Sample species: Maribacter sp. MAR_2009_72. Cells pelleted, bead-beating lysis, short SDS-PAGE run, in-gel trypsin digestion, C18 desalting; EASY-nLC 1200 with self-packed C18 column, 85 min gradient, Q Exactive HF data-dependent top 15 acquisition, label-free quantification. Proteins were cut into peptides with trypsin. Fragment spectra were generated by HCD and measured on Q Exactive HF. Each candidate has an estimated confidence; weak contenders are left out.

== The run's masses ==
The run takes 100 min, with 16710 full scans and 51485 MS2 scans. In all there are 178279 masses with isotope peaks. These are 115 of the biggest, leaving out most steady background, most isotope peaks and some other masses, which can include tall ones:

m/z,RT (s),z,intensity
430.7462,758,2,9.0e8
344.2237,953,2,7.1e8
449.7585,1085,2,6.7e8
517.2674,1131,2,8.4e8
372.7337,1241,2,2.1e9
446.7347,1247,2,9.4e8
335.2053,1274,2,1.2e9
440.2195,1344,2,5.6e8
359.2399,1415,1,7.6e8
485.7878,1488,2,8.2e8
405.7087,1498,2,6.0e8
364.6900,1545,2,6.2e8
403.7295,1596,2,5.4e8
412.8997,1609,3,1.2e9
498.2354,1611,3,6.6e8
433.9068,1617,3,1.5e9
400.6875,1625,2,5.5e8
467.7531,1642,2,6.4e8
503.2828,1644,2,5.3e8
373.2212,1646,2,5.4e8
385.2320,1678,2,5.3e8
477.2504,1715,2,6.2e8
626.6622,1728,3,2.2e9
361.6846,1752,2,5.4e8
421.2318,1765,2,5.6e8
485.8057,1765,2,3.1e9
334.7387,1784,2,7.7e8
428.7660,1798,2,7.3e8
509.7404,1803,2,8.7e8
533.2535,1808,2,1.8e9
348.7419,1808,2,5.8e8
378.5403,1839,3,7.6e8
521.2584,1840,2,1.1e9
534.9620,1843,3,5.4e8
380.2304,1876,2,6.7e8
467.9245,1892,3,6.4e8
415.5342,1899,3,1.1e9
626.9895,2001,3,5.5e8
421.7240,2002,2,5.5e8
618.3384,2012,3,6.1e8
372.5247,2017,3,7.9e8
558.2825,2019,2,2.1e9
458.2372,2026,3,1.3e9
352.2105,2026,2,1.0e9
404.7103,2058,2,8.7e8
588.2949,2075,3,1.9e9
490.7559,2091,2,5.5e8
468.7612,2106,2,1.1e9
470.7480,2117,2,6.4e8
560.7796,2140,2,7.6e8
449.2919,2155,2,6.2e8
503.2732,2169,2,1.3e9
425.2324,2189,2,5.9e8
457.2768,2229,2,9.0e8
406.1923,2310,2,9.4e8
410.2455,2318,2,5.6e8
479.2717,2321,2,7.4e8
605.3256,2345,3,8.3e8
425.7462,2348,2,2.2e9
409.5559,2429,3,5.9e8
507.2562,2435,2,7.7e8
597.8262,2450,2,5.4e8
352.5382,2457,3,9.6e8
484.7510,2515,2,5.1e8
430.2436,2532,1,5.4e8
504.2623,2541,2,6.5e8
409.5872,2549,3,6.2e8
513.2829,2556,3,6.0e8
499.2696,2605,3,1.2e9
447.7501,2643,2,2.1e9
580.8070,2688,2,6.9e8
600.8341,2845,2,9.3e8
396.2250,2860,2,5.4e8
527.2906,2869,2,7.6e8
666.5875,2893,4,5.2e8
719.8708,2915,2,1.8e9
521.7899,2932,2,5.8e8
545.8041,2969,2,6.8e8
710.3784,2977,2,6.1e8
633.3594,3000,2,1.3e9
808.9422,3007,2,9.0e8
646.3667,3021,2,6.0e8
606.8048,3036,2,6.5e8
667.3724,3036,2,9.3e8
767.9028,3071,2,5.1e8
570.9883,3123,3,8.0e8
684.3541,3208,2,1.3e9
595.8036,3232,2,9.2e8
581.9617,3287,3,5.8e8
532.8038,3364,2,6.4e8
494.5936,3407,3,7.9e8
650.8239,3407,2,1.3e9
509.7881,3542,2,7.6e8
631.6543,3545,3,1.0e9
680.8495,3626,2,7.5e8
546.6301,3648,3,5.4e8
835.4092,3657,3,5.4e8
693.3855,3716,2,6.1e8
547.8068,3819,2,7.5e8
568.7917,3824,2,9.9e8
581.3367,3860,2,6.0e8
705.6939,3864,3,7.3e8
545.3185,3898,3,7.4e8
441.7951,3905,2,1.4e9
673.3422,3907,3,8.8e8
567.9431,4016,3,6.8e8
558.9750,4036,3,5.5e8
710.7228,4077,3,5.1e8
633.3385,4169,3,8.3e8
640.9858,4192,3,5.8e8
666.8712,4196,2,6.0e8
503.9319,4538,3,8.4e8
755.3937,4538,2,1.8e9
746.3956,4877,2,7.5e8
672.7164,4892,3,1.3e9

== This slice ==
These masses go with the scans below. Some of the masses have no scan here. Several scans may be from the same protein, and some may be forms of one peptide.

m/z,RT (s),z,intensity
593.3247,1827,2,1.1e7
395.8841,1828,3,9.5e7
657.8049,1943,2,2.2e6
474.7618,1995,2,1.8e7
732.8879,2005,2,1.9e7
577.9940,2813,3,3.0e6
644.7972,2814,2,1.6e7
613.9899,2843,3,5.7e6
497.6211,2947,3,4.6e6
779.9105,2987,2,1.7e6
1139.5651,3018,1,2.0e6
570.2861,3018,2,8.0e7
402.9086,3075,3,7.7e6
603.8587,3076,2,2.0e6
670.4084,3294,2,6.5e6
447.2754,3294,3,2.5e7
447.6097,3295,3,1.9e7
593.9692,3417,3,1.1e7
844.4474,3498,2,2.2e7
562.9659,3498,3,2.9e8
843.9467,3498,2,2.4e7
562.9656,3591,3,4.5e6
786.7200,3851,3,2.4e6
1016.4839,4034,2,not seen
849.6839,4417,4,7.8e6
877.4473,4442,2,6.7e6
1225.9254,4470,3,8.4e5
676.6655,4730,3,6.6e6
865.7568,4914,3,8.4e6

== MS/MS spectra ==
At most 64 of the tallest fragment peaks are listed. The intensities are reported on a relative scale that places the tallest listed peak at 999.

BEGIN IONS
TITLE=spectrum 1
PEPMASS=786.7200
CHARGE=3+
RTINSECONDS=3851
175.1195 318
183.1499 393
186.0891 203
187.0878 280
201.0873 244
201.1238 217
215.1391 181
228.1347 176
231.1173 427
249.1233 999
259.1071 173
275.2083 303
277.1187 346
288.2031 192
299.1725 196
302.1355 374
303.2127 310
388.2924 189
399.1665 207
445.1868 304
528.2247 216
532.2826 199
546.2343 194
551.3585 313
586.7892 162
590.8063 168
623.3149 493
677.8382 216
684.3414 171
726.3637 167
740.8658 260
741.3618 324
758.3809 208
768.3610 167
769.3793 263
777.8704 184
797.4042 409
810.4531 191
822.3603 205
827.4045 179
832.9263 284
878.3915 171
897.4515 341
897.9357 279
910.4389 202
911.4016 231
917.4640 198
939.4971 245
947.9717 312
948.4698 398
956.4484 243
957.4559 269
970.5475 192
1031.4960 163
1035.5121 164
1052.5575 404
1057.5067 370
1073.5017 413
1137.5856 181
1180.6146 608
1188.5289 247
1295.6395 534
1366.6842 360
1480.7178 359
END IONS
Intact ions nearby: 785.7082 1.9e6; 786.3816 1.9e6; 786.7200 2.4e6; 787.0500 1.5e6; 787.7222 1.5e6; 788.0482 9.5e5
Hits: {"EFWTEALNADGANQMQYLKK at M+1": "probable, 90%"}
Assigned peaks:
| m/z | ion |
|---|---|
| 249.1233 | a2 |
| 1180.6146 | y10 |
| 1295.6395 | y11 |
| 797.4042 | y14++ |
| 1052.5575 | y8 |
| 948.4698 | y17++ isotope |
| 302.1355 | internal-TEA |
| 1366.6842 | y12 |
| 1480.7178 | y13 |
| 277.1187 | b2 |
| 897.4515 | y16++ |
| 741.3618 | y13++ isotope |
| 551.3585 | y4 |
| 947.9717 | y17++ |
| 445.1868 | b3-H2O |
| 275.2083 | y2 |
| 832.9263 | y15++ |
| 740.8658 | y13++ |
| 201.0873 | internal-EA |
| 186.0891 | internal-NA |
| 299.1725 | internal-ALN |
| 546.2343 | b4-H2O |
| 810.4531 | y6 |
| 388.2924 | y3 |
| 228.1347 | internal-LN |
| 259.1071 | b2-H2O |
| 590.8063 | y10++ |

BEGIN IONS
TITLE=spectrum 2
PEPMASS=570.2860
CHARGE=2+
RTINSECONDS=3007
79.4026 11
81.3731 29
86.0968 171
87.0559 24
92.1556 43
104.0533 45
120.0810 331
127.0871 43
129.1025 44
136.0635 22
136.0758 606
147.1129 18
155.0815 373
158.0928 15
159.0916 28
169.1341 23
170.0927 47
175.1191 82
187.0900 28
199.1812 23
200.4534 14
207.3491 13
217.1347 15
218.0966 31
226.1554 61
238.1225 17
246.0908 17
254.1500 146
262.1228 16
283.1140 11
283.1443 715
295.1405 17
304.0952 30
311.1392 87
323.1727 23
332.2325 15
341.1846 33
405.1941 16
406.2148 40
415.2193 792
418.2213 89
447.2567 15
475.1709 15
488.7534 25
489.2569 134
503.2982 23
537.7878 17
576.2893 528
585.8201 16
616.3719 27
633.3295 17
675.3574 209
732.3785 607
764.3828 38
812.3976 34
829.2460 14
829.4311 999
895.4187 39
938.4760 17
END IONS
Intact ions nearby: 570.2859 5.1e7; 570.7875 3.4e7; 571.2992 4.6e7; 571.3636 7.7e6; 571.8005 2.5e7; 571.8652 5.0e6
Hits: {"YFPGVSAGWR": "secure, 99%"}
Assigned peaks:
| m/z | ion |
|---|---|
| 829.4311 | y8 |
| 415.2193 | y8++ |
| 283.1443 | a2 |
| 732.3785 | y7 |
| 136.0758 | imm Y |
| 576.2893 | y5 |
| 155.0815 | internal-PG |
| 120.0810 | imm F |
| 675.3574 | y6 |
| 254.1500 | internal-PGV |
| 489.2569 | y4 |
| 418.2213 | y3 |
| 311.1392 | b2 |
| 175.1191 | y1 |
| 127.0871 | internal-PG-CO |
| 406.2148 | y8-H2O++ |
| 812.3976 | y8-NH3 |
| 341.1846 | internal-PGVS |
| 159.0916 | imm W |
| 488.7534 | y9++ |
| 158.0928 | y1-NH3 |

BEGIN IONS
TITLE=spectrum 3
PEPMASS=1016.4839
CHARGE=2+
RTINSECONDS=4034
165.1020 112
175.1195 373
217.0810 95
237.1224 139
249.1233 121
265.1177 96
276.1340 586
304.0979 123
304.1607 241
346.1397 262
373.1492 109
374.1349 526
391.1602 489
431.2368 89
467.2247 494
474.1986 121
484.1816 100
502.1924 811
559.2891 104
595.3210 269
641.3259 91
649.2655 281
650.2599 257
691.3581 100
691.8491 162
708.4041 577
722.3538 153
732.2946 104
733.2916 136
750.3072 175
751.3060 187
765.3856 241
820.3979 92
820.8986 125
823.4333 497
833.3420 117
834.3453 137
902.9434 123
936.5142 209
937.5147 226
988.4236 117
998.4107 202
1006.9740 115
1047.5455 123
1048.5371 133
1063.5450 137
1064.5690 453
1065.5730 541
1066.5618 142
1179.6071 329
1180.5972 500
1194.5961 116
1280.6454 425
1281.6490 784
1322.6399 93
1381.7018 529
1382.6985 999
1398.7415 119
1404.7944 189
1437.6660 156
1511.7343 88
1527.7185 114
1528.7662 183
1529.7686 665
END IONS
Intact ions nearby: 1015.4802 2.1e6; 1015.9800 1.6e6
Hits: no confident match

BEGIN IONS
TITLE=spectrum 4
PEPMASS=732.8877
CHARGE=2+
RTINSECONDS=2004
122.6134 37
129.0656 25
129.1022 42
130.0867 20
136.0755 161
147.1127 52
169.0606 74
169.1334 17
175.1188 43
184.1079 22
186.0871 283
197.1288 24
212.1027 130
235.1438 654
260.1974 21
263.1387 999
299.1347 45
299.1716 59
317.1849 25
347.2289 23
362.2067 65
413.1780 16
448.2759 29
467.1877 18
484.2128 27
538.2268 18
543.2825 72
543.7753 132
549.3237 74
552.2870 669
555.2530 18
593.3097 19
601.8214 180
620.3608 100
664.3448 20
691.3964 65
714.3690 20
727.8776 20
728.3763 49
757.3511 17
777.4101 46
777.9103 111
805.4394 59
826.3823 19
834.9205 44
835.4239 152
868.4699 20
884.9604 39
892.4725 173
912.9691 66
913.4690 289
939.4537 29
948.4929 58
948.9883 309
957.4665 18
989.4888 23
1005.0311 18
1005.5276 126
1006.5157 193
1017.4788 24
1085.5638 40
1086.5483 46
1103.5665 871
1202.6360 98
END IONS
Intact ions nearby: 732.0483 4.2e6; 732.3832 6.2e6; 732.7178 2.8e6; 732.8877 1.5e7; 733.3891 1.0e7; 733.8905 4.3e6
Hits: {"YVVPNSNAATTSIK": "secure, 99%"}
Assigned peaks:
| m/z | ion |
|---|---|
| 263.1387 | b2 |
| 1103.5665 | y11 |
| 552.2870 | y11++ |
| 235.1438 | a2 |
| 186.0871 | internal-NA |
| 1006.5157 | y10 |
| 601.8214 | y12++ |
| 892.4725 | y9 |
| 136.0755 | imm Y |
| 543.7753 | y11-NH3++ |
| 212.1027 | internal-PN |
| 620.3608 | y6 |
| 1202.6360 | y12 |
| 549.3237 | y5 |
| 543.2825 | y11-H2O++ |
| 691.3964 | y7 |
| 362.2067 | b3 |
| 805.4394 | y8 |
| 147.1127 | y1 |
| 1086.5483 | y11-NH3 |
| 299.1347 | internal-PNS |
| 129.1022 | y1-H2O |
| 1085.5638 | y11-H2O |
| 448.2759 | y4 |
| 484.2128 | internal-PNSNA |
| 197.1288 | internal-VP |
| 347.2289 | y3 |
| 989.4888 | y10-NH3 |
| 184.1079 | internal-PN-CO |
| 260.1974 | y2 |
| 130.0867 | y1-NH3 |
| 593.3097 | y12-NH3++ |
| 555.2530 | internal-PNSNAA |
| 757.3511 | b7-NH3 |
| 169.1334 | internal-VP-CO |
| 413.1780 | internal-PNSN |

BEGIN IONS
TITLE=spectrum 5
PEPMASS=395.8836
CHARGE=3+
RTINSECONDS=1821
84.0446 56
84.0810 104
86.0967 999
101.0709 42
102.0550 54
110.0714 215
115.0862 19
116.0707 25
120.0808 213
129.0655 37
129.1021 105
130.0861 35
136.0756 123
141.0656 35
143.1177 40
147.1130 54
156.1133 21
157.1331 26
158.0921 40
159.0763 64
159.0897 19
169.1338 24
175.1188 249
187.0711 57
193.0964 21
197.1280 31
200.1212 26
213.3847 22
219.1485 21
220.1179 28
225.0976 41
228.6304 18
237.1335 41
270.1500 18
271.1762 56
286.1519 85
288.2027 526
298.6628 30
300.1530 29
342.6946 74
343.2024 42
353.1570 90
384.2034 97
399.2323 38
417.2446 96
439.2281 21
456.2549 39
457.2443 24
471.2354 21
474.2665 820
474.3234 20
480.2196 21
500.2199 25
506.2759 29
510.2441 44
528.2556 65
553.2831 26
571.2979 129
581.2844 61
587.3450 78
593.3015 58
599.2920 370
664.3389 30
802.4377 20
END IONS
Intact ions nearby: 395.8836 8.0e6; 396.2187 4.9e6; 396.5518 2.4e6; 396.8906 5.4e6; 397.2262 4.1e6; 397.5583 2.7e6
Hits: {"FVHSGALGEIR": "secure, 99%"}
Assigned peaks:
| m/z | ion |
|---|---|
| 86.0967 | imm L/I |
| 474.2665 | y4 |
| 288.2027 | y2 |
| 599.2920 | b6 |
| 175.1188 | y1 |
| 110.0714 | imm H |
| 120.0808 | imm F |
| 571.2979 | a6 |
| 384.2034 | b3 |
| 417.2446 | y3 |
| 353.1570 | internal-HSGA |
| 587.3450 | y5 |
| 528.2556 | b5 |
| 159.0763 | internal-GE-CO |
| 581.2844 | b6-H2O |
| 187.0711 | internal-GE |
| 84.0446 | imm E-H2O |
| 271.1762 | y2-NH3 |
| 102.0550 | imm E |
| 510.2441 | b5-H2O |
| 101.0709 | internal-GA-CO |
| 225.0976 | internal-HS |
| 237.1335 | internal-VH |
| 158.0921 | y1-NH3 |
| 456.2549 | y4-H2O |
| 399.2323 | y3-H2O |
| 129.0655 | internal-GA |
| 300.1530 | b6++ |
| 200.1212 | y3-H2O++ |
| 457.2443 | y4-NH3 |
| 471.2354 | b4 |
| 219.1485 | a2 |
| 802.4377 | y8 |
| 228.6304 | y4-H2O++ |

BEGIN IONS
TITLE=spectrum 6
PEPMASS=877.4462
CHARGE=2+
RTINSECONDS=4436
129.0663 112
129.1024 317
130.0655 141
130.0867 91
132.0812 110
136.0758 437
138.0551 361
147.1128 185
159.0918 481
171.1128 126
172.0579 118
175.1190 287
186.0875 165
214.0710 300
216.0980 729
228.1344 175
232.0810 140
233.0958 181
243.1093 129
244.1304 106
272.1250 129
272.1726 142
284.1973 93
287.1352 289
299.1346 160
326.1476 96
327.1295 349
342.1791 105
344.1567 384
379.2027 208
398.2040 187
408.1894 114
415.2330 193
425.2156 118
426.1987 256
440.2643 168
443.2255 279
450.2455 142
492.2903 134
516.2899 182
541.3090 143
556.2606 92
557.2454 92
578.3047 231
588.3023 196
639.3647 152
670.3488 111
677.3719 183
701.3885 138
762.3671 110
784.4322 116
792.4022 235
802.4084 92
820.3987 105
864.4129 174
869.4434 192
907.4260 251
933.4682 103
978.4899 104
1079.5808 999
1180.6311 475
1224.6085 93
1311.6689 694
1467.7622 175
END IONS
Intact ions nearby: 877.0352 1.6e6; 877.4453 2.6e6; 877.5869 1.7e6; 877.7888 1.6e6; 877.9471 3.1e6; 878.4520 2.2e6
Hits: {"TNAGVMTPITEFITMK": "secure, 99%"}
Assigned peaks:
| m/z | ion |
|---|---|
| 1079.5808 | y9 |
| 216.0980 | b2 |
| 1311.6689 | y11 |
| 1180.6311 | y10 |
| 344.1567 | b4 |
| 327.1295 | b4-NH3 |
| 129.1024 | y1-H2O |
| 287.1352 | b3 |
| 443.2255 | b5 |
| 426.1987 | b5-NH3 |
| 379.2027 | y3 |
| 588.3023 | internal-PITEF |
| 415.2330 | a5 |
| 869.4434 | y7 |
| 147.1128 | y1 |
| 233.0958 | internal-MT |
| 228.1344 | internal-AGV |
| 1467.7622 | y13 |
| 186.0875 | internal-NA |
| 701.3885 | internal-PITEFI |
| 492.2903 | y4 |
| 243.1093 | internal-NAG |
| 425.2156 | b5-H2O |
| 129.0663 | internal-AG |
| 342.1791 | internal-NAGV |
| 326.1476 | b4-H2O |
| 556.2606 | b6-H2O |
| 130.0867 | y1-NH3 |

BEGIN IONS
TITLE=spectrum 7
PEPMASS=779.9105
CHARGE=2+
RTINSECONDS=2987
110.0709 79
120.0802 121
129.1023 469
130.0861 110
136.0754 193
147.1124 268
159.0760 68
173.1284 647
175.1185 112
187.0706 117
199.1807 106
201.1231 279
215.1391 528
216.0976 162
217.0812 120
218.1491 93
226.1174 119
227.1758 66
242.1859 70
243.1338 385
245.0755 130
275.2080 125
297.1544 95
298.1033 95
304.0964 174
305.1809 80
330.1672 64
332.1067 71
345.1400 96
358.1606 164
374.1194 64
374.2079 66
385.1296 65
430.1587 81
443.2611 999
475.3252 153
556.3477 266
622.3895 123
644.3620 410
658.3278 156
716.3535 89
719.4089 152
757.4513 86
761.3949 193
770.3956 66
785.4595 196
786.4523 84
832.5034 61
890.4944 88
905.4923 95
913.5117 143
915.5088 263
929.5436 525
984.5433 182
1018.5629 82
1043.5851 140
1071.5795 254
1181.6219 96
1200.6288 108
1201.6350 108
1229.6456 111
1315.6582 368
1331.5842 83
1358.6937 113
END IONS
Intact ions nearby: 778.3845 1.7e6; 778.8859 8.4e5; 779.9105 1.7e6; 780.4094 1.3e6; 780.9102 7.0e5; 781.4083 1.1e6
Hits: {"SIEGENPLYLPQAK": "secure, 99%"}
Assigned peaks:
| m/z | ion |
|---|---|
| 443.2611 | y4 |
| 173.1284 | a2 |
| 929.5436 | y8 |
| 129.1023 | y1-H2O |
| 201.1231 | b2 |
| 147.1124 | y1 |
| 556.3477 | y5 |
| 136.0754 | imm Y |
| 719.4089 | y6 |
| 1043.5851 | y9 |
| 1358.6937 | y12 |
| 1229.6456 | y11 |
| 130.0861 | y1-NH3 |
| 297.1544 | internal-PQA |
| 218.1491 | y2 |
| 430.1587 | internal-EGEN |
| 374.2079 | internal-PLY |
| 330.1672 | b3 |

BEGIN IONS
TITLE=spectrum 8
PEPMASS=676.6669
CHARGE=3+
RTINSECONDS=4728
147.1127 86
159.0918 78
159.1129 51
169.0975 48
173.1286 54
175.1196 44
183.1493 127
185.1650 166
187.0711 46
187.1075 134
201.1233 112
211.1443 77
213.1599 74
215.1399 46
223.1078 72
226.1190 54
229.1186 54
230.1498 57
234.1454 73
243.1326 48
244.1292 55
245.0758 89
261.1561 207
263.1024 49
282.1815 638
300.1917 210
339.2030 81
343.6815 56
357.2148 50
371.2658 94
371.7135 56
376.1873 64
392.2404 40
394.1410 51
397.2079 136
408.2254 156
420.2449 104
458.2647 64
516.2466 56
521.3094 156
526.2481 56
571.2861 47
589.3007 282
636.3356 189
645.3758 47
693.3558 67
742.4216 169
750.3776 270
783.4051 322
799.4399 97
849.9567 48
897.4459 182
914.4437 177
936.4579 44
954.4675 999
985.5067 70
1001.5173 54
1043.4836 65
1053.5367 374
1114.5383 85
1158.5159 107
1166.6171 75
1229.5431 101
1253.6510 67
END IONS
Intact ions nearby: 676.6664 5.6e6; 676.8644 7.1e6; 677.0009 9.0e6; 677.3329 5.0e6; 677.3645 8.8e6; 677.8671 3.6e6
Hits: {"TKEVMPLADEMFDLFNK": "secure, 99%"}
Assigned peaks:
| m/z | ion |
|---|---|
| 282.1815 | internal-PLA |
| 783.4051 | y6 |
| 589.3007 | b5 |
| 261.1561 | y2 |
| 636.3356 | y5 |
| 914.4437 | y7 |
| 408.2254 | y3 |
| 521.3094 | y4 |
| 397.2079 | internal-PLAD |
| 1158.5159 | y9 |
| 1229.5431 | y10 |
| 799.4399 | b7 |
| 147.1127 | y1 |
| 1114.5383 | b10 |
| 339.2030 | internal-KEV-H2O |
| 985.5067 | b9 |
| 1043.4836 | y8 |
| 458.2647 | b4 |
| 376.1873 | internal-FDL |
| 230.1498 | b2 |
| 526.2481 | internal-PLADE |
| 343.6815 | b6++ |
| 244.1292 | y2-NH3 |
| 394.1410 | internal-MFD |
| 357.2148 | internal-KEV |
| 571.2861 | b5-H2O |
Probably co-isolated: VSLVGFGSWSVSK (2+, m/z 676.87): b2 187.1075, y2 234.1454, b3 300.1917, y4 420.2449, y6 693.3558, y7 750.3776, y8 897.4459, y9 954.4675, y10 1053.5367, y11 1166.6171, y12 1253.6510

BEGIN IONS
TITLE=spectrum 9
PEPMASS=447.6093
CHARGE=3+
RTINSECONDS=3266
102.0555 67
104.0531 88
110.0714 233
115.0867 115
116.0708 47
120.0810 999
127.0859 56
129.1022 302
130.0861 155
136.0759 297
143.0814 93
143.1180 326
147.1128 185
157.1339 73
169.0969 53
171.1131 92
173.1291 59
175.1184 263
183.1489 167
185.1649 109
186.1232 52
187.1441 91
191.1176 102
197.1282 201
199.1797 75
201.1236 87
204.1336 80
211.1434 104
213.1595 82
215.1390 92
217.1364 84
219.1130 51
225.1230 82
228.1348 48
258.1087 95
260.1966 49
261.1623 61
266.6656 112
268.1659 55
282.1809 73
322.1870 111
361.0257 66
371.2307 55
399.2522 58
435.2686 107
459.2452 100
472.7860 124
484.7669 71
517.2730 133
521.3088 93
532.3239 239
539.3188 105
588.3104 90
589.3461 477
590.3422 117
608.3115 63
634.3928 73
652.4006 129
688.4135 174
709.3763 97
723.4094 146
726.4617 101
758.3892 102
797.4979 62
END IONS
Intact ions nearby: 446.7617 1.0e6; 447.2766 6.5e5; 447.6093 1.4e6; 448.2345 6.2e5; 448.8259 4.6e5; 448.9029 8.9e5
Hits: {"EKLPAIVGPIFR at M+1": "secure, 99%"}
Assigned peaks:
| m/z | ion |
|---|---|
| 120.0810 | imm F |
| 589.3461 | y5 |
| 175.1184 | y1 |
| 532.3239 | y4 |
| 688.4135 | y6 |
| 652.4006 | b6 |
| 266.6656 | y4++ |
| 322.1870 | y2 |
| 435.2686 | y3 |
| 539.3188 | b5 |
| 521.3088 | b5-H2O |
| 634.3928 | b6-H2O |
| 282.1809 | internal-LPA |
| 102.0555 | a1 |
| 268.1659 | internal-GPI |
| 371.2307 | b3 |

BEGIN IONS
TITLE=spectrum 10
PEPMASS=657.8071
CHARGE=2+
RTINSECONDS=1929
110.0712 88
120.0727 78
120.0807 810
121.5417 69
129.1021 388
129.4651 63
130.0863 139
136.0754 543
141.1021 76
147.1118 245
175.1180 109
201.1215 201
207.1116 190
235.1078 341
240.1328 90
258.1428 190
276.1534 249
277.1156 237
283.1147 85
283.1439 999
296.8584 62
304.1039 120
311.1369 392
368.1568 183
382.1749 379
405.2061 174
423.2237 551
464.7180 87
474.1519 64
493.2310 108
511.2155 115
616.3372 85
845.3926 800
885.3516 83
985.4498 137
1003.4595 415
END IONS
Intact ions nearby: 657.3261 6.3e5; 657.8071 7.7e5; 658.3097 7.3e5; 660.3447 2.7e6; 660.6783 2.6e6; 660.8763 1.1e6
Hits: no reliable match

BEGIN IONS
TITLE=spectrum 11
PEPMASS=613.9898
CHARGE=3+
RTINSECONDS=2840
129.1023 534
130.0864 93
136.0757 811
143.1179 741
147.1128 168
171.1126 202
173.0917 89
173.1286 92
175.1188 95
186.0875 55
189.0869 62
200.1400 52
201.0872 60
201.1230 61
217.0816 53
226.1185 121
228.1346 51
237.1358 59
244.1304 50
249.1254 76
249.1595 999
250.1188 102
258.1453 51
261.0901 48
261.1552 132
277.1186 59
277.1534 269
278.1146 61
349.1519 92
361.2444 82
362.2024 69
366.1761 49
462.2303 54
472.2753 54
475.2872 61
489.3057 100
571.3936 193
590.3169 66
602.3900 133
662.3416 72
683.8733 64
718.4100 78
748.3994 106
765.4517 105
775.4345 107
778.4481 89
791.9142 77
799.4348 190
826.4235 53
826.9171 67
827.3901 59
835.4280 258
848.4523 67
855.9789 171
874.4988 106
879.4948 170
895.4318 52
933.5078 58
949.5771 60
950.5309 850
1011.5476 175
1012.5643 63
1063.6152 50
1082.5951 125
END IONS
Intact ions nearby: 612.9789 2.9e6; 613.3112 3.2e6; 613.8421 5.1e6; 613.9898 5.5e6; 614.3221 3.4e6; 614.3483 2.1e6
Hits: {"GISSENGIAHVLNSSLNK": "secure, 99%"}
Assigned peaks:
| m/z | ion |
|---|---|
| 143.1179 | a2 |
| 129.1023 | y1-H2O |
| 835.4280 | y16++ |
| 171.1126 | b2 |
| 1011.5476 | y9 |
| 147.1128 | y1 |
| 261.1552 | y2 |
| 1082.5951 | y10 |
| 775.4345 | y7 |
| 748.3994 | y14++ |
| 874.4988 | y8 |
| 130.0864 | y1-NH3 |
| 791.9142 | y15++ |
| 662.3416 | y6 |
| 826.9171 | y16-NH3++ |
| 683.8733 | y13++ |
| 826.4235 | y16-H2O++ |
| 258.1453 | b3 |
| 244.1304 | y2-NH3 |
Probably co-isolated: YIANYIQTLK (2+, m/z 613.84): b2 277.1534, y3 361.2444, y4 489.3057, y5 602.3900, y6 765.4517, y7 879.4948, y8 950.5309, y9 1063.6152

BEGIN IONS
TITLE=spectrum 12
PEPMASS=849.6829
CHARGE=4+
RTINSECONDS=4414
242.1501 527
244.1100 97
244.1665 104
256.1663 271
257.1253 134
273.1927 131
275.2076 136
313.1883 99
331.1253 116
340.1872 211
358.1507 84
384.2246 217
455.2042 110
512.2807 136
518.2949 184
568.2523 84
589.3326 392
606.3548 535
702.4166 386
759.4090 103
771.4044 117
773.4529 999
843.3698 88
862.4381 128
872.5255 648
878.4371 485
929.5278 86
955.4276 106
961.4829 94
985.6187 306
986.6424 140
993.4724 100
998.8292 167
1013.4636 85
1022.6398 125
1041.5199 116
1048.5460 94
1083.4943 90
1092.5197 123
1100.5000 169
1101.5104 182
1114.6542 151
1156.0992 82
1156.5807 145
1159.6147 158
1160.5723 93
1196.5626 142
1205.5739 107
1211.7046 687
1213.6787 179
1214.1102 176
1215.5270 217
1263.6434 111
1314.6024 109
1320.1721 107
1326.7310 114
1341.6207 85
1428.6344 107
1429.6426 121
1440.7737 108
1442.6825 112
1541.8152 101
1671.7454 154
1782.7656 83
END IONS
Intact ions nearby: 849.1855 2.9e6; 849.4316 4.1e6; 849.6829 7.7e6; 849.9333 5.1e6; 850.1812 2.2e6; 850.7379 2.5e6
Hits: {"AALQQGWNVDSGLHDFLTNDPELVALANEKK at M+2": "probable, 90%", "AALQQGWN[Deamidated]VDSGLHDFLTNDPELVALANEKK at M+1": "outside chance, 5%"}
Assigned peaks (top candidate):
| m/z | ion |
|---|---|
| 773.4529 | y7 |
| 1211.7046 | y11 |
| 872.5255 | y8 |
| 606.3548 | y11++ |
| 242.1501 | internal-LQ |
| 589.3326 | y5 |
| 702.4166 | y6 |
| 256.1663 | b3 |
| 384.2246 | b4 |
| 340.1872 | internal-PEL |
| 518.2949 | y4 |
| 1114.6542 | y10 |
| 512.2807 | b5 |
| 275.2076 | y2 |
| 257.1253 | internal-QQ |
| 331.1253 | internal-TND |
| 1326.7310 | y12 |
| 1440.7737 | y13 |
| 1320.1721 | y24++ |
| 1541.8152 | y14 |
| 313.1883 | internal-ALQ |
| 244.1100 | internal-GW |
| 961.4829 | y26+++ |
| 1083.4943 | b20-NH3++ |
| 358.1507 | internal-GWN |
| 1156.0992 | y21++ |

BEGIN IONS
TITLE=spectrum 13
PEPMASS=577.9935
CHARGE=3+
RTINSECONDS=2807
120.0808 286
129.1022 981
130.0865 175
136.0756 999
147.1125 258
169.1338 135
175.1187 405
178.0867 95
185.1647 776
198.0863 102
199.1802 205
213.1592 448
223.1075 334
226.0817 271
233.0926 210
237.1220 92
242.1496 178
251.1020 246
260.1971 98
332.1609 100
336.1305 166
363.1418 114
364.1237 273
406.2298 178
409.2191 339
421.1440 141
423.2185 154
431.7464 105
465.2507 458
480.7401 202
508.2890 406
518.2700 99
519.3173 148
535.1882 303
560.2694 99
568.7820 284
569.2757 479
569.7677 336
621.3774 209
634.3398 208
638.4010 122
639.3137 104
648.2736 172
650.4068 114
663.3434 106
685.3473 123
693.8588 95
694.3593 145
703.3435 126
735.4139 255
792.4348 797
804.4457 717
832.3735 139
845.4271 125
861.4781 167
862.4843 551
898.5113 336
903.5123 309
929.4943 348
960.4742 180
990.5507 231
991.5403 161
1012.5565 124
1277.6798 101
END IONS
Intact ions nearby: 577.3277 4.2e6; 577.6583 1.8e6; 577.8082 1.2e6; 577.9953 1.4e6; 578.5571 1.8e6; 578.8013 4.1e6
Hits: {"VLIQTYNPYHQILK at M+2": "uncertain, 50%", "VIIQTYNPYHQILK at M+2": "uncertain, 50%"}
Protein: Replication restart protein PriA (priA, A0A1H4T939, Maribacter dokdonensis)
Assigned peaks (top candidate):
| m/z | ion |
|---|---|
| 136.0756 | imm Y |
| 129.1022 | y1-H2O |
| 792.4348 | b13++ |
| 185.1647 | a2 |
| 213.1592 | b2 |
| 929.4943 | b8 |
| 898.5113 | y7 |
| 147.1125 | y1 |
| 621.3774 | y5-NH3 |
| 130.0865 | y1-NH3 |
| 694.3593 | y11-NH3++ |
| 1012.5565 | y8 |
| 638.4010 | y5 |
| 260.1971 | y2 |
| 693.8588 | y11-H2O++ |

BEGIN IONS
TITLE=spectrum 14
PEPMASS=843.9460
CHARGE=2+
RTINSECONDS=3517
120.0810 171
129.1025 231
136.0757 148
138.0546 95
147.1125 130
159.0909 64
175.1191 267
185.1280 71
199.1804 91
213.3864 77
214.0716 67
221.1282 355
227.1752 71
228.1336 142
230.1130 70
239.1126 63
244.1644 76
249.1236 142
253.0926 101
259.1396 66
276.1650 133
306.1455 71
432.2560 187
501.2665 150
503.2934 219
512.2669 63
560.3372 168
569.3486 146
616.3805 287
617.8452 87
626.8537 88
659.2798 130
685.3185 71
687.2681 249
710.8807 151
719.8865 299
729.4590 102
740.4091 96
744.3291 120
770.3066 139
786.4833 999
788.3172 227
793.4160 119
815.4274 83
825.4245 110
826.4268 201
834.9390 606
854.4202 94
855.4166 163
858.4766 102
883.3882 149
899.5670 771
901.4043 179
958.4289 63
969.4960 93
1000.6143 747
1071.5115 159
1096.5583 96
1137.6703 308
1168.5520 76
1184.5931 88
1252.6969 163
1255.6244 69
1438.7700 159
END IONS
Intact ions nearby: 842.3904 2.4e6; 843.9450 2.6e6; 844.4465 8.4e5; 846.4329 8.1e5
Hits: {"TFGEDHTIGLLAGVTR": "secure, 99%"}
Assigned peaks:
| m/z | ion |
|---|---|
| 786.4833 | y8 |
| 899.5670 | y9 |
| 1000.6143 | y10 |
| 834.9390 | precursor-H2O++ |
| 221.1282 | a2 |
| 1137.6703 | y11 |
| 719.8865 | y14++ |
| 616.3805 | y6 |
| 175.1191 | y1 |
| 687.2681 | b6 |
| 788.3172 | b7 |
| 503.2934 | y5 |
| 432.2560 | y4 |
| 901.4043 | b8 |
| 120.0810 | imm F |
| 560.3372 | y11-H2O++ |
| 1252.6969 | y12 |
| 1438.7700 | y14 |
| 1071.5115 | b10 |
| 710.8807 | y14-H2O++ |
| 883.3882 | b8-H2O |
| 569.3486 | y11++ |
| 228.1336 | internal-AGV |
| 249.1236 | b2 |
| 770.3066 | b7-H2O |
| 276.1650 | y2 |
| 659.2798 | a6 |
| 793.4160 | y15++ |
| 729.4590 | y7 |
| 253.0926 | internal-DH |
| 199.1804 | internal-LL-CO |
| 1184.5931 | b11 |
| 626.8537 | y12++ |
| 617.8452 | y12-H2O++ |
| 185.1280 | internal-LA |
| 306.1455 | b3 |
| 227.1752 | internal-LL |
| 1255.6244 | b12 |
| 259.1396 | y2-NH3 |
| 958.4289 | b9 |
| 239.1126 | internal-HT |

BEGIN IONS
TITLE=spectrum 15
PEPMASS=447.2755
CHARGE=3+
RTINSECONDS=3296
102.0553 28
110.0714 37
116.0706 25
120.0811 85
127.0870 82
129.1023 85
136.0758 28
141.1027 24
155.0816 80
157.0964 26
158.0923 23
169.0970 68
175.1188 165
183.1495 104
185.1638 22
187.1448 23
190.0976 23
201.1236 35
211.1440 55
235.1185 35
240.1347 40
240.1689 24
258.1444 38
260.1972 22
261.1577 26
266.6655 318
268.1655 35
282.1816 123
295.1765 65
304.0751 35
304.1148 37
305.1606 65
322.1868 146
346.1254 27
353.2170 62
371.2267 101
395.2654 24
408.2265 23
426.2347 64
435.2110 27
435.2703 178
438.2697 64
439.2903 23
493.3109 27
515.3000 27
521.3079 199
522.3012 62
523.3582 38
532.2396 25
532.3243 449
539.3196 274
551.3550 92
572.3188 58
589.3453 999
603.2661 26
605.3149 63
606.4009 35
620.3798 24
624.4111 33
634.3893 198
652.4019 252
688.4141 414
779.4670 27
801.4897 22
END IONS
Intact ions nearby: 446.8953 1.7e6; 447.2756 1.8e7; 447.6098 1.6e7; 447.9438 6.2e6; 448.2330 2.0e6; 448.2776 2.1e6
Hits: {"EKLPAIVGPIFR": "secure, 99%"}
Assigned peaks:
| m/z | ion |
|---|---|
| 589.3453 | y5 |
| 532.3243 | y4 |
| 688.4141 | y6 |
| 266.6655 | y4++ |
| 539.3196 | b5 |
| 652.4019 | b6 |
| 521.3079 | b5-H2O |
| 634.3893 | b6-H2O |
| 435.2703 | y3 |
| 175.1188 | y1 |
| 322.1868 | y2 |
| 282.1816 | internal-LPA |
| 183.1495 | internal-LP-CO |
| 371.2267 | b3 |
| 120.0811 | imm F |
| 129.1023 | internal-VG-CO |
| 127.0870 | internal-GP-CO |
| 155.0816 | internal-GP |
| 169.0970 | internal-PA |
| 295.1765 | y5++ |
| 305.1606 | y2-NH3 |
| 438.2697 | internal-PAIVG |
| 353.2170 | b3-H2O |
| 572.3188 | y5-NH3 |
| 211.1440 | internal-LP |
| 240.1347 | b2-H2O |
| 258.1444 | b2 |
| 268.1655 | internal-GPI |
| 624.4111 | a6 |
| 102.0553 | a1 |
| 515.3000 | y4-NH3 |
| 261.1577 | b5-H2O++ |
| 157.0964 | internal-VG |
| 141.1027 | internal-PA-CO |
| 395.2654 | internal-LPAI |
| 158.0923 | y1-NH3 |
| 801.4897 | y7 |

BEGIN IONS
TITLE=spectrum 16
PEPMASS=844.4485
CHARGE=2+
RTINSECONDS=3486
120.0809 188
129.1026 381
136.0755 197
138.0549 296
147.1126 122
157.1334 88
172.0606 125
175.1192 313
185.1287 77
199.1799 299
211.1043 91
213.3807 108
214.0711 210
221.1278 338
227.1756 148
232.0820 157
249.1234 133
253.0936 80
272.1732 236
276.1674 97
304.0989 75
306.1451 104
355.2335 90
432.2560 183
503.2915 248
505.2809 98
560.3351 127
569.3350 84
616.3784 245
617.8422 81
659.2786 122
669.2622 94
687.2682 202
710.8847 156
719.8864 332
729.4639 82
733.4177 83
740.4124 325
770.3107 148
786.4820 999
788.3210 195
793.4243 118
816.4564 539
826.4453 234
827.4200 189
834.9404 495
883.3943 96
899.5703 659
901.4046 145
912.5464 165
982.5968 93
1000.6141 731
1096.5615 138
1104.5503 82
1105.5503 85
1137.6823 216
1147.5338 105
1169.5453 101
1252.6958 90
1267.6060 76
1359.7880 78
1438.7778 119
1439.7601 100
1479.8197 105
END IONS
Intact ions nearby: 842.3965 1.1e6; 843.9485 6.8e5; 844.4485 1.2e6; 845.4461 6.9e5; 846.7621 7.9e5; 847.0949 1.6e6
Hits: {"TFGEDHTIGLLAGVTR at M+1": "secure, 99%"}
Assigned peaks:
| m/z | ion |
|---|---|
| 786.4820 | y8 |
| 1000.6141 | y10 |
| 899.5703 | y9 |
| 834.9404 | precursor-H2O++ |
| 221.1278 | a2 |
| 719.8864 | y14++ |
| 175.1192 | y1 |
| 199.1799 | internal-LL-CO |
| 503.2915 | y5 |
| 616.3784 | y6 |
| 1137.6823 | y11 |
| 687.2682 | b6 |
| 788.3210 | b7 |
| 120.0809 | imm F |
| 432.2560 | y4 |
| 710.8847 | y14-H2O++ |
| 770.3107 | b7-H2O |
| 227.1756 | internal-LL |
| 901.4046 | b8 |
| 249.1234 | b2 |
| 560.3351 | y11-H2O++ |
| 659.2786 | a6 |
| 1438.7778 | y14 |
| 793.4243 | y15++ |
| 306.1451 | b3 |
| 276.1674 | y2 |
| 883.3943 | b8-H2O |
| 669.2622 | b6-H2O |
| 982.5968 | y10-H2O |
| 355.2335 | internal-GLLA |
| 1252.6958 | y12 |
| 157.1334 | internal-LA-CO |
| 569.3350 | y11++ |
| 729.4639 | y7 |
| 617.8422 | y12-H2O++ |
| 253.0936 | internal-DH |
| 185.1287 | internal-LA |

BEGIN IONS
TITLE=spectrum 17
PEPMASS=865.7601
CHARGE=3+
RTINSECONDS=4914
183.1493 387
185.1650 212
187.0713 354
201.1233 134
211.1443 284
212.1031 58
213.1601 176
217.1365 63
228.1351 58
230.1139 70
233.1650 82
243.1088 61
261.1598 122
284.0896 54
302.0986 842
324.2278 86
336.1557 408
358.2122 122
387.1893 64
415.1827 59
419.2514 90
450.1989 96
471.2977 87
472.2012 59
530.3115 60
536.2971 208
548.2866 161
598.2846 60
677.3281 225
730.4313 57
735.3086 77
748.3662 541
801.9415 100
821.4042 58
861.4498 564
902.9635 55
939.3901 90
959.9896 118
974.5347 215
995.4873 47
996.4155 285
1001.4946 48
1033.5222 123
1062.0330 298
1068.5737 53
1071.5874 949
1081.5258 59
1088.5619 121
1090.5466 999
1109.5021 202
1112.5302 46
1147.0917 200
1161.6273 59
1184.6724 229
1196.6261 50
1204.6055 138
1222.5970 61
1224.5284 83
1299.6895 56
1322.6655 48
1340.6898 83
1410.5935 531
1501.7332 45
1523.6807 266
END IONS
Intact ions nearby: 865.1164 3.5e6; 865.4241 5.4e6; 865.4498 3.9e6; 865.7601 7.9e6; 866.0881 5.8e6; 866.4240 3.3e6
Hits: {"DADLGGFNSDRFDIPLLAEEMLR at M+1": "secure, 99%"}
Assigned peaks:
| m/z | ion |
|---|---|
| 1090.5466 | y19++ |
| 1071.5874 | y9 |
| 302.0986 | b3 |
| 861.4498 | y7 |
| 748.3662 | y6 |
| 1410.5935 | b13 |
| 183.1493 | internal-IP-CO |
| 187.0713 | b2 |
| 1062.0330 | y18++ |
| 211.1443 | internal-IP |
| 1523.6807 | b14 |
| 1184.6724 | y10 |
| 677.3281 | y5 |
| 974.5347 | y8 |
| 536.2971 | y9++ |
| 1147.0917 | y20++ |
| 548.2866 | y4 |
| 1204.6055 | y21++ |
| 1033.5222 | y17++ |
| 959.9896 | y16++ |
| 801.9415 | y13++ |
| 324.2278 | internal-IPL |
| 387.1893 | a4 |
| 415.1827 | b4 |
| 472.2012 | b5 |
| 228.1351 | internal-LGG |
| 1299.6895 | y11 |
| 902.9635 | y15++ |
| 284.0896 | b3-H2O |

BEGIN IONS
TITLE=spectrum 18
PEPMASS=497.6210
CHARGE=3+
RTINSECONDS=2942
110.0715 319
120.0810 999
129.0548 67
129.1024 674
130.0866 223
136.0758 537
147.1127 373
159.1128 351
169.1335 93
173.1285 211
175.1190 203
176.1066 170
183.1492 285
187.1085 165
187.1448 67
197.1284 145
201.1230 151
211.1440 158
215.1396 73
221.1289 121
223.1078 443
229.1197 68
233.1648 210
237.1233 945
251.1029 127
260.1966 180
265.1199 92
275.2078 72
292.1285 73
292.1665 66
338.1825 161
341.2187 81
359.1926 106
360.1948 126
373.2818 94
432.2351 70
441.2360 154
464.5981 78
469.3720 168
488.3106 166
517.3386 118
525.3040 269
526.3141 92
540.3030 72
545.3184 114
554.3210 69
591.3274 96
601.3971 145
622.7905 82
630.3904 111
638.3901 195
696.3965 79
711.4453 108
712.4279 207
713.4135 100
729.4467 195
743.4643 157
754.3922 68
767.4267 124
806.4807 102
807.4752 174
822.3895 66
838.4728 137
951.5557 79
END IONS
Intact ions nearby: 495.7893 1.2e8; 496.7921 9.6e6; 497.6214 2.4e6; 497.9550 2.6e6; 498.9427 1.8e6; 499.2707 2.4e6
Hits: {"VPLTELAEISYKK": "secure, 99%"}
Assigned peaks:
| m/z | ion |
|---|---|
| 129.1024 | y1-H2O |
| 136.0758 | imm Y |
| 147.1127 | y1 |
| 525.3040 | y4 |
| 130.0866 | y1-NH3 |
| 638.3901 | y5 |
| 441.2360 | internal-PLTE |
| 197.1284 | b2 |
| 838.4728 | y7 |
| 767.4267 | y6 |
| 591.3274 | y10++ |
| 169.1335 | a2 |
| 696.3965 | y12++ |
| 951.5557 | y8 |
| 464.5981 | y12+++ |
| 275.2078 | y2 |
| 540.3030 | b5 |
| 554.3210 | internal-PLTEL |

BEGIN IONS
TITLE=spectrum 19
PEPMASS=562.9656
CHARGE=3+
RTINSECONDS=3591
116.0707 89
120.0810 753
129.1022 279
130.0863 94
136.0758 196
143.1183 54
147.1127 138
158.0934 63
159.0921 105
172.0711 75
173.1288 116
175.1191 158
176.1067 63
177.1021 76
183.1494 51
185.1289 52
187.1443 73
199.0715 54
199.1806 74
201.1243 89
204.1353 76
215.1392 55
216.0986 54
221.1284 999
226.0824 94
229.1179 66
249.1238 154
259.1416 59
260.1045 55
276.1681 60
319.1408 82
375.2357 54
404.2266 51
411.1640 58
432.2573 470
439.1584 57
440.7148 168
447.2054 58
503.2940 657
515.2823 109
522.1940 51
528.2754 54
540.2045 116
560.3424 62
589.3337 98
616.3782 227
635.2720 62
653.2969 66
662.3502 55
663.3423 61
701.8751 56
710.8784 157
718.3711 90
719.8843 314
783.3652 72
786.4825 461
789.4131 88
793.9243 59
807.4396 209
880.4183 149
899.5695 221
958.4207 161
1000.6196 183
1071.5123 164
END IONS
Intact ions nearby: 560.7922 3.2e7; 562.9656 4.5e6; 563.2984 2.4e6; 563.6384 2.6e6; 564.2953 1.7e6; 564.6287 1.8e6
The same neutral mass as scan 14, in a different charge state. Shared peaks include that scan's y2, y4, y5, y6, y8, y9, y10 and y14++.
Hits: {"TFGEDHTIGLLAGVTR": "secure, 99%"}
Assigned peaks:
| m/z | ion |
|---|---|
| 221.1284 | a2 |
| 120.0810 | imm F |
| 503.2940 | y5 |
| 432.2573 | y4 |
| 786.4825 | y8 |
| 719.8843 | y14++ |
| 616.3782 | y6 |
| 899.5695 | y9 |
| 1000.6196 | y10 |
| 1071.5123 | b10 |
| 958.4207 | b9 |
| 175.1191 | y1 |
| 710.8784 | y14-H2O++ |
| 249.1238 | b2 |
| 173.1288 | internal-VT-CO |
| 201.1243 | internal-VT |
| 187.1443 | internal-TI-CO |
| 158.0934 | y1-NH3 |
| 276.1681 | y2 |
| 259.1416 | y2-NH3 |
| 439.1584 | internal-GEDH |
| 215.1392 | internal-TI |
| 375.2357 | y3 |
| 185.1289 | internal-LA |

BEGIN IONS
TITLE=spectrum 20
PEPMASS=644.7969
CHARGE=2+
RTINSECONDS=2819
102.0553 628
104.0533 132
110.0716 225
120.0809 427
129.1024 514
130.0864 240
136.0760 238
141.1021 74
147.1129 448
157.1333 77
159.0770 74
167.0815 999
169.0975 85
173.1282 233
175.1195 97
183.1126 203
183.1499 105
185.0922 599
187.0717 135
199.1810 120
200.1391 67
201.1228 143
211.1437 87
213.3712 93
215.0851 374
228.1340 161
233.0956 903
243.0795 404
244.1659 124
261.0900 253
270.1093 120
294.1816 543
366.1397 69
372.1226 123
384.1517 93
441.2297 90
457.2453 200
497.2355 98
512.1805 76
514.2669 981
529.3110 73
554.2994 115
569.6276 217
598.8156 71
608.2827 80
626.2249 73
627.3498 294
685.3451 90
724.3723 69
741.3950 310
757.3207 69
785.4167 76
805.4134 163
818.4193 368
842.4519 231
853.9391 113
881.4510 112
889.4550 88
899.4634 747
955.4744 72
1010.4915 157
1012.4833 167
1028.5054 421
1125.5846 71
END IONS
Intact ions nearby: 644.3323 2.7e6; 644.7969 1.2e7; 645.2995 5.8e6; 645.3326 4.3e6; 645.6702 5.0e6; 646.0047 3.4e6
Hits: {"EMEGTNIGYFK": "secure, 99%"}
Assigned peaks:
| m/z | ion |
|---|---|
| 514.2669 | y4 |
| 233.0956 | a2 |
| 899.4634 | y8 |
| 102.0553 | a1 |
| 294.1816 | y2 |
| 129.1024 | y1-H2O |
| 147.1129 | y1 |
| 120.0809 | imm F |
| 1028.5054 | y9 |
| 243.0795 | b2-H2O |
| 741.3950 | y6 |
| 627.3498 | y5 |
| 261.0900 | b2 |
| 130.0864 | y1-NH3 |
| 136.0760 | imm Y |
| 457.2453 | y3 |
| 228.1340 | internal-NI |
| 1010.4915 | y9-H2O |
| 187.0717 | internal-EG |
| 104.0533 | imm M |
| 372.1226 | b3-H2O |
| 881.4510 | y8-H2O |
| 497.2355 | y4-NH3 |
| 441.2297 | y8-H2O++ |
| 159.0770 | internal-GT |
| 757.3207 | b7-H2O |
| 724.3723 | y6-NH3 |
| 200.1391 | internal-NI-CO |

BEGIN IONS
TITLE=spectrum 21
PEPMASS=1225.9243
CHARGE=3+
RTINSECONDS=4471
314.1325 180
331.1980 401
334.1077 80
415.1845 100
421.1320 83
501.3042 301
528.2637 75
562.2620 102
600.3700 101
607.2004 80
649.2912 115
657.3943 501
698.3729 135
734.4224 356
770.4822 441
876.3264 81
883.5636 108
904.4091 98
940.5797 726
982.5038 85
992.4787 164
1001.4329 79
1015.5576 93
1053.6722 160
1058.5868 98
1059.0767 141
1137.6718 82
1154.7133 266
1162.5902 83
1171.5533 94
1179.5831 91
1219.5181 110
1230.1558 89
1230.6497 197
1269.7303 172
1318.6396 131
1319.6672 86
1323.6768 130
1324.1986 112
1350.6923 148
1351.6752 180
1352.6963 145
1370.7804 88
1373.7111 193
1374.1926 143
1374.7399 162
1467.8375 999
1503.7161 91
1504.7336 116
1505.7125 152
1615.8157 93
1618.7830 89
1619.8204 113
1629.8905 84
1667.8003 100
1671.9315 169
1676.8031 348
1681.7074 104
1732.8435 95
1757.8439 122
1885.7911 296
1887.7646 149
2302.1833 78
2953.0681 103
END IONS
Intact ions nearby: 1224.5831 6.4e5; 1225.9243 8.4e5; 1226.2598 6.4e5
Hits: unidentified

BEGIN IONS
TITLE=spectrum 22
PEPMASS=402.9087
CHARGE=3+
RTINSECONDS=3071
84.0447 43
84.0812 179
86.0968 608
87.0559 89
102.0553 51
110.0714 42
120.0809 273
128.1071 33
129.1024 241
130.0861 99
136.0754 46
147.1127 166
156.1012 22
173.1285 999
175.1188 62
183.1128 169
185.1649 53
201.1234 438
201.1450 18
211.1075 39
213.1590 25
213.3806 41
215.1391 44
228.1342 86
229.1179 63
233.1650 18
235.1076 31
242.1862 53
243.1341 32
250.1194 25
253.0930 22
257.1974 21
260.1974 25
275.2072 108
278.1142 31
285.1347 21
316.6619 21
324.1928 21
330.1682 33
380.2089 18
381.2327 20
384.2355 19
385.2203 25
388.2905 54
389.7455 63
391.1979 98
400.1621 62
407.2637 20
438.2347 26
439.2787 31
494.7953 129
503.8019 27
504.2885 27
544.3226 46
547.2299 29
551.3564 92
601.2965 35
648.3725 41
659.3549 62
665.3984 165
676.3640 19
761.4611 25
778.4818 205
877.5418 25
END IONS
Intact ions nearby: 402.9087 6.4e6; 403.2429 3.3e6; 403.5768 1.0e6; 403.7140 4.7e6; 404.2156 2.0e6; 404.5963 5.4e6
Hits: {"SLEVLNYLKK": "secure, 99%"}
Assigned peaks:
| m/z | ion |
|---|---|
| 173.1285 | a2 |
| 86.0968 | imm L/I |
| 201.1234 | b2 |
| 129.1024 | y1-H2O |
| 778.4818 | y6 |
| 84.0812 | imm K-NH3 |
| 183.1128 | b2-H2O |
| 147.1127 | y1 |
| 665.3984 | y5 |
| 494.7953 | y8-H2O++ |
| 275.2072 | y2 |
| 130.0861 | y1-NH3 |
| 391.1979 | internal-LNY |
| 551.3564 | y4 |
| 87.0559 | imm N |
| 228.1342 | internal-LN |
| 389.7455 | y6++ |
| 229.1179 | internal-EV |
| 388.2905 | y3 |
| 242.1862 | internal-LK |
| 185.1649 | internal-VL-CO |
| 102.0553 | imm E |
| 136.0754 | imm Y |
| 215.1391 | internal-LE-CO |
| 84.0447 | imm E-H2O |
| 648.3725 | y5-NH3 |
| 211.1075 | internal-EV-H2O |
| 330.1682 | b3 |
| 243.1341 | internal-LE |
| 439.2787 | y7++ |
| 278.1142 | internal-NY |
| 503.8019 | y8++ |
| 250.1194 | internal-NY-CO |
| 877.5418 | y7 |
| 213.1590 | internal-VL |
| 761.4611 | y6-NH3 |
| 257.1974 | y2-H2O |
| 381.2327 | y6-NH3++ |

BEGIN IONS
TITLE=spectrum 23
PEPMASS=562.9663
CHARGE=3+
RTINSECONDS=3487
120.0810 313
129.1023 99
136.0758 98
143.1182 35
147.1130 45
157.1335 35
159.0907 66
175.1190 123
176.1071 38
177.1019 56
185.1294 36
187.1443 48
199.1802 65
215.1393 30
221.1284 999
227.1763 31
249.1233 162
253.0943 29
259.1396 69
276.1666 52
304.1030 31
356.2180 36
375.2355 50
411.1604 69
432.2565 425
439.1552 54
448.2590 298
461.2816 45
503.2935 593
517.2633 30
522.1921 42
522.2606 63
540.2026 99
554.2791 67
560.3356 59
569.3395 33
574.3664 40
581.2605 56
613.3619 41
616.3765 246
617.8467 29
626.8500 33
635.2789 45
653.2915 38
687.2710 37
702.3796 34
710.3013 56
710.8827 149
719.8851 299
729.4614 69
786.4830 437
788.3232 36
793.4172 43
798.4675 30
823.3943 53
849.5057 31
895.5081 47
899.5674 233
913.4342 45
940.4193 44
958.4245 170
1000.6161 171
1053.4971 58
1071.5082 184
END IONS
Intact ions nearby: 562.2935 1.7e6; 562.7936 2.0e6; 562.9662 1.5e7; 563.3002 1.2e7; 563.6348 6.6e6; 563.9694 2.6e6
Same neutral mass as scan 14, at another charge and at about the same time. Recurring here: that scan's y7, y8, y9, y10, y11++, y12++, y14++ and y15++.
Hits: {"TFGEDHTIGLLAGVTR": "secure, 99%"}
Assigned peaks:
| m/z | ion |
|---|---|
| 221.1284 | a2 |
| 503.2935 | y5 |
| 786.4830 | y8 |
| 432.2565 | y4 |
| 120.0810 | imm F |
| 719.8851 | y14++ |
| 616.3765 | y6 |
| 899.5674 | y9 |
| 1071.5082 | b10 |
| 1000.6161 | y10 |
| 958.4245 | b9 |
| 249.1233 | b2 |
| 710.8827 | y14-H2O++ |
| 175.1190 | y1 |
| 729.4614 | y7 |
| 259.1396 | y2-NH3 |
| 199.1802 | internal-LL-CO |
| 560.3356 | y11-H2O++ |
| 1053.4971 | b10-H2O |
| 439.1552 | internal-GEDH |
| 276.1666 | y2 |
| 375.2355 | y3 |
| 187.1443 | internal-TI-CO |
| 940.4193 | b9-H2O |
| 793.4172 | y15++ |
| 687.2710 | b6 |
| 185.1294 | internal-LA |
| 788.3232 | b7 |
| 157.1335 | internal-LA-CO |
| 626.8500 | y12++ |
| 569.3395 | y11++ |
| 227.1763 | internal-LL |
| 215.1393 | internal-TI |
| 617.8467 | y12-H2O++ |
| 253.0943 | internal-DH |

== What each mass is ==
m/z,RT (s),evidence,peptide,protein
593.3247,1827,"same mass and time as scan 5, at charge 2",FVHSGALGEIR,-
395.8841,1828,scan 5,FVHSGALGEIR,-
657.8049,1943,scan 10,unknown,-
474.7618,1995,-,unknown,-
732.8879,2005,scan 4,YVVPNSNAATTSIK,-
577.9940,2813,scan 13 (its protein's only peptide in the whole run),VLIQTYNPYHQILK at M+2 (I or L uncertain),priA (rests on one peptide)
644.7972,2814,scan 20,EMEGTNIGYFK,-
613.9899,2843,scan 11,GISSENGIAHVLNSSLNK,-
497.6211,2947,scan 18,VPLTELAEISYKK,-
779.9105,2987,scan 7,SIEGENPLYLPQAK,-
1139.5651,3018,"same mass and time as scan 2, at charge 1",YFPGVSAGWR,-
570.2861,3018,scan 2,YFPGVSAGWR,-
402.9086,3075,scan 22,SLEVLNYLKK,-
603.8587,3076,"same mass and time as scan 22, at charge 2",SLEVLNYLKK,-
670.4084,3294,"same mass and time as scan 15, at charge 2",EKLPAIVGPIFR,-
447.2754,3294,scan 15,EKLPAIVGPIFR,-
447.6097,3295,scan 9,EKLPAIVGPIFR at M+1,-
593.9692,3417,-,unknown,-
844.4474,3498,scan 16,TFGEDHTIGLLAGVTR at M+1,-
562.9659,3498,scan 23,TFGEDHTIGLLAGVTR,-
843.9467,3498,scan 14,TFGEDHTIGLLAGVTR,-
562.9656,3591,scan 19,TFGEDHTIGLLAGVTR,-
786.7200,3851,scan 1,EFWTEALNADGANQMQYLKK at M+1,-
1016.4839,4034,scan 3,unknown,-
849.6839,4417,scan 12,AALQQGWNVDSGLHDFLTNDPELVALANEKK at M+2,-
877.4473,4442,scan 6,TNAGVMTPITEFITMK,-
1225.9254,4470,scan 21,unknown,-
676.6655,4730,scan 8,TKEVMPLADEMFDLFNK,-
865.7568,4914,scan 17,DADLGGFNSDRFDIPLLAEEMLR at M+1,-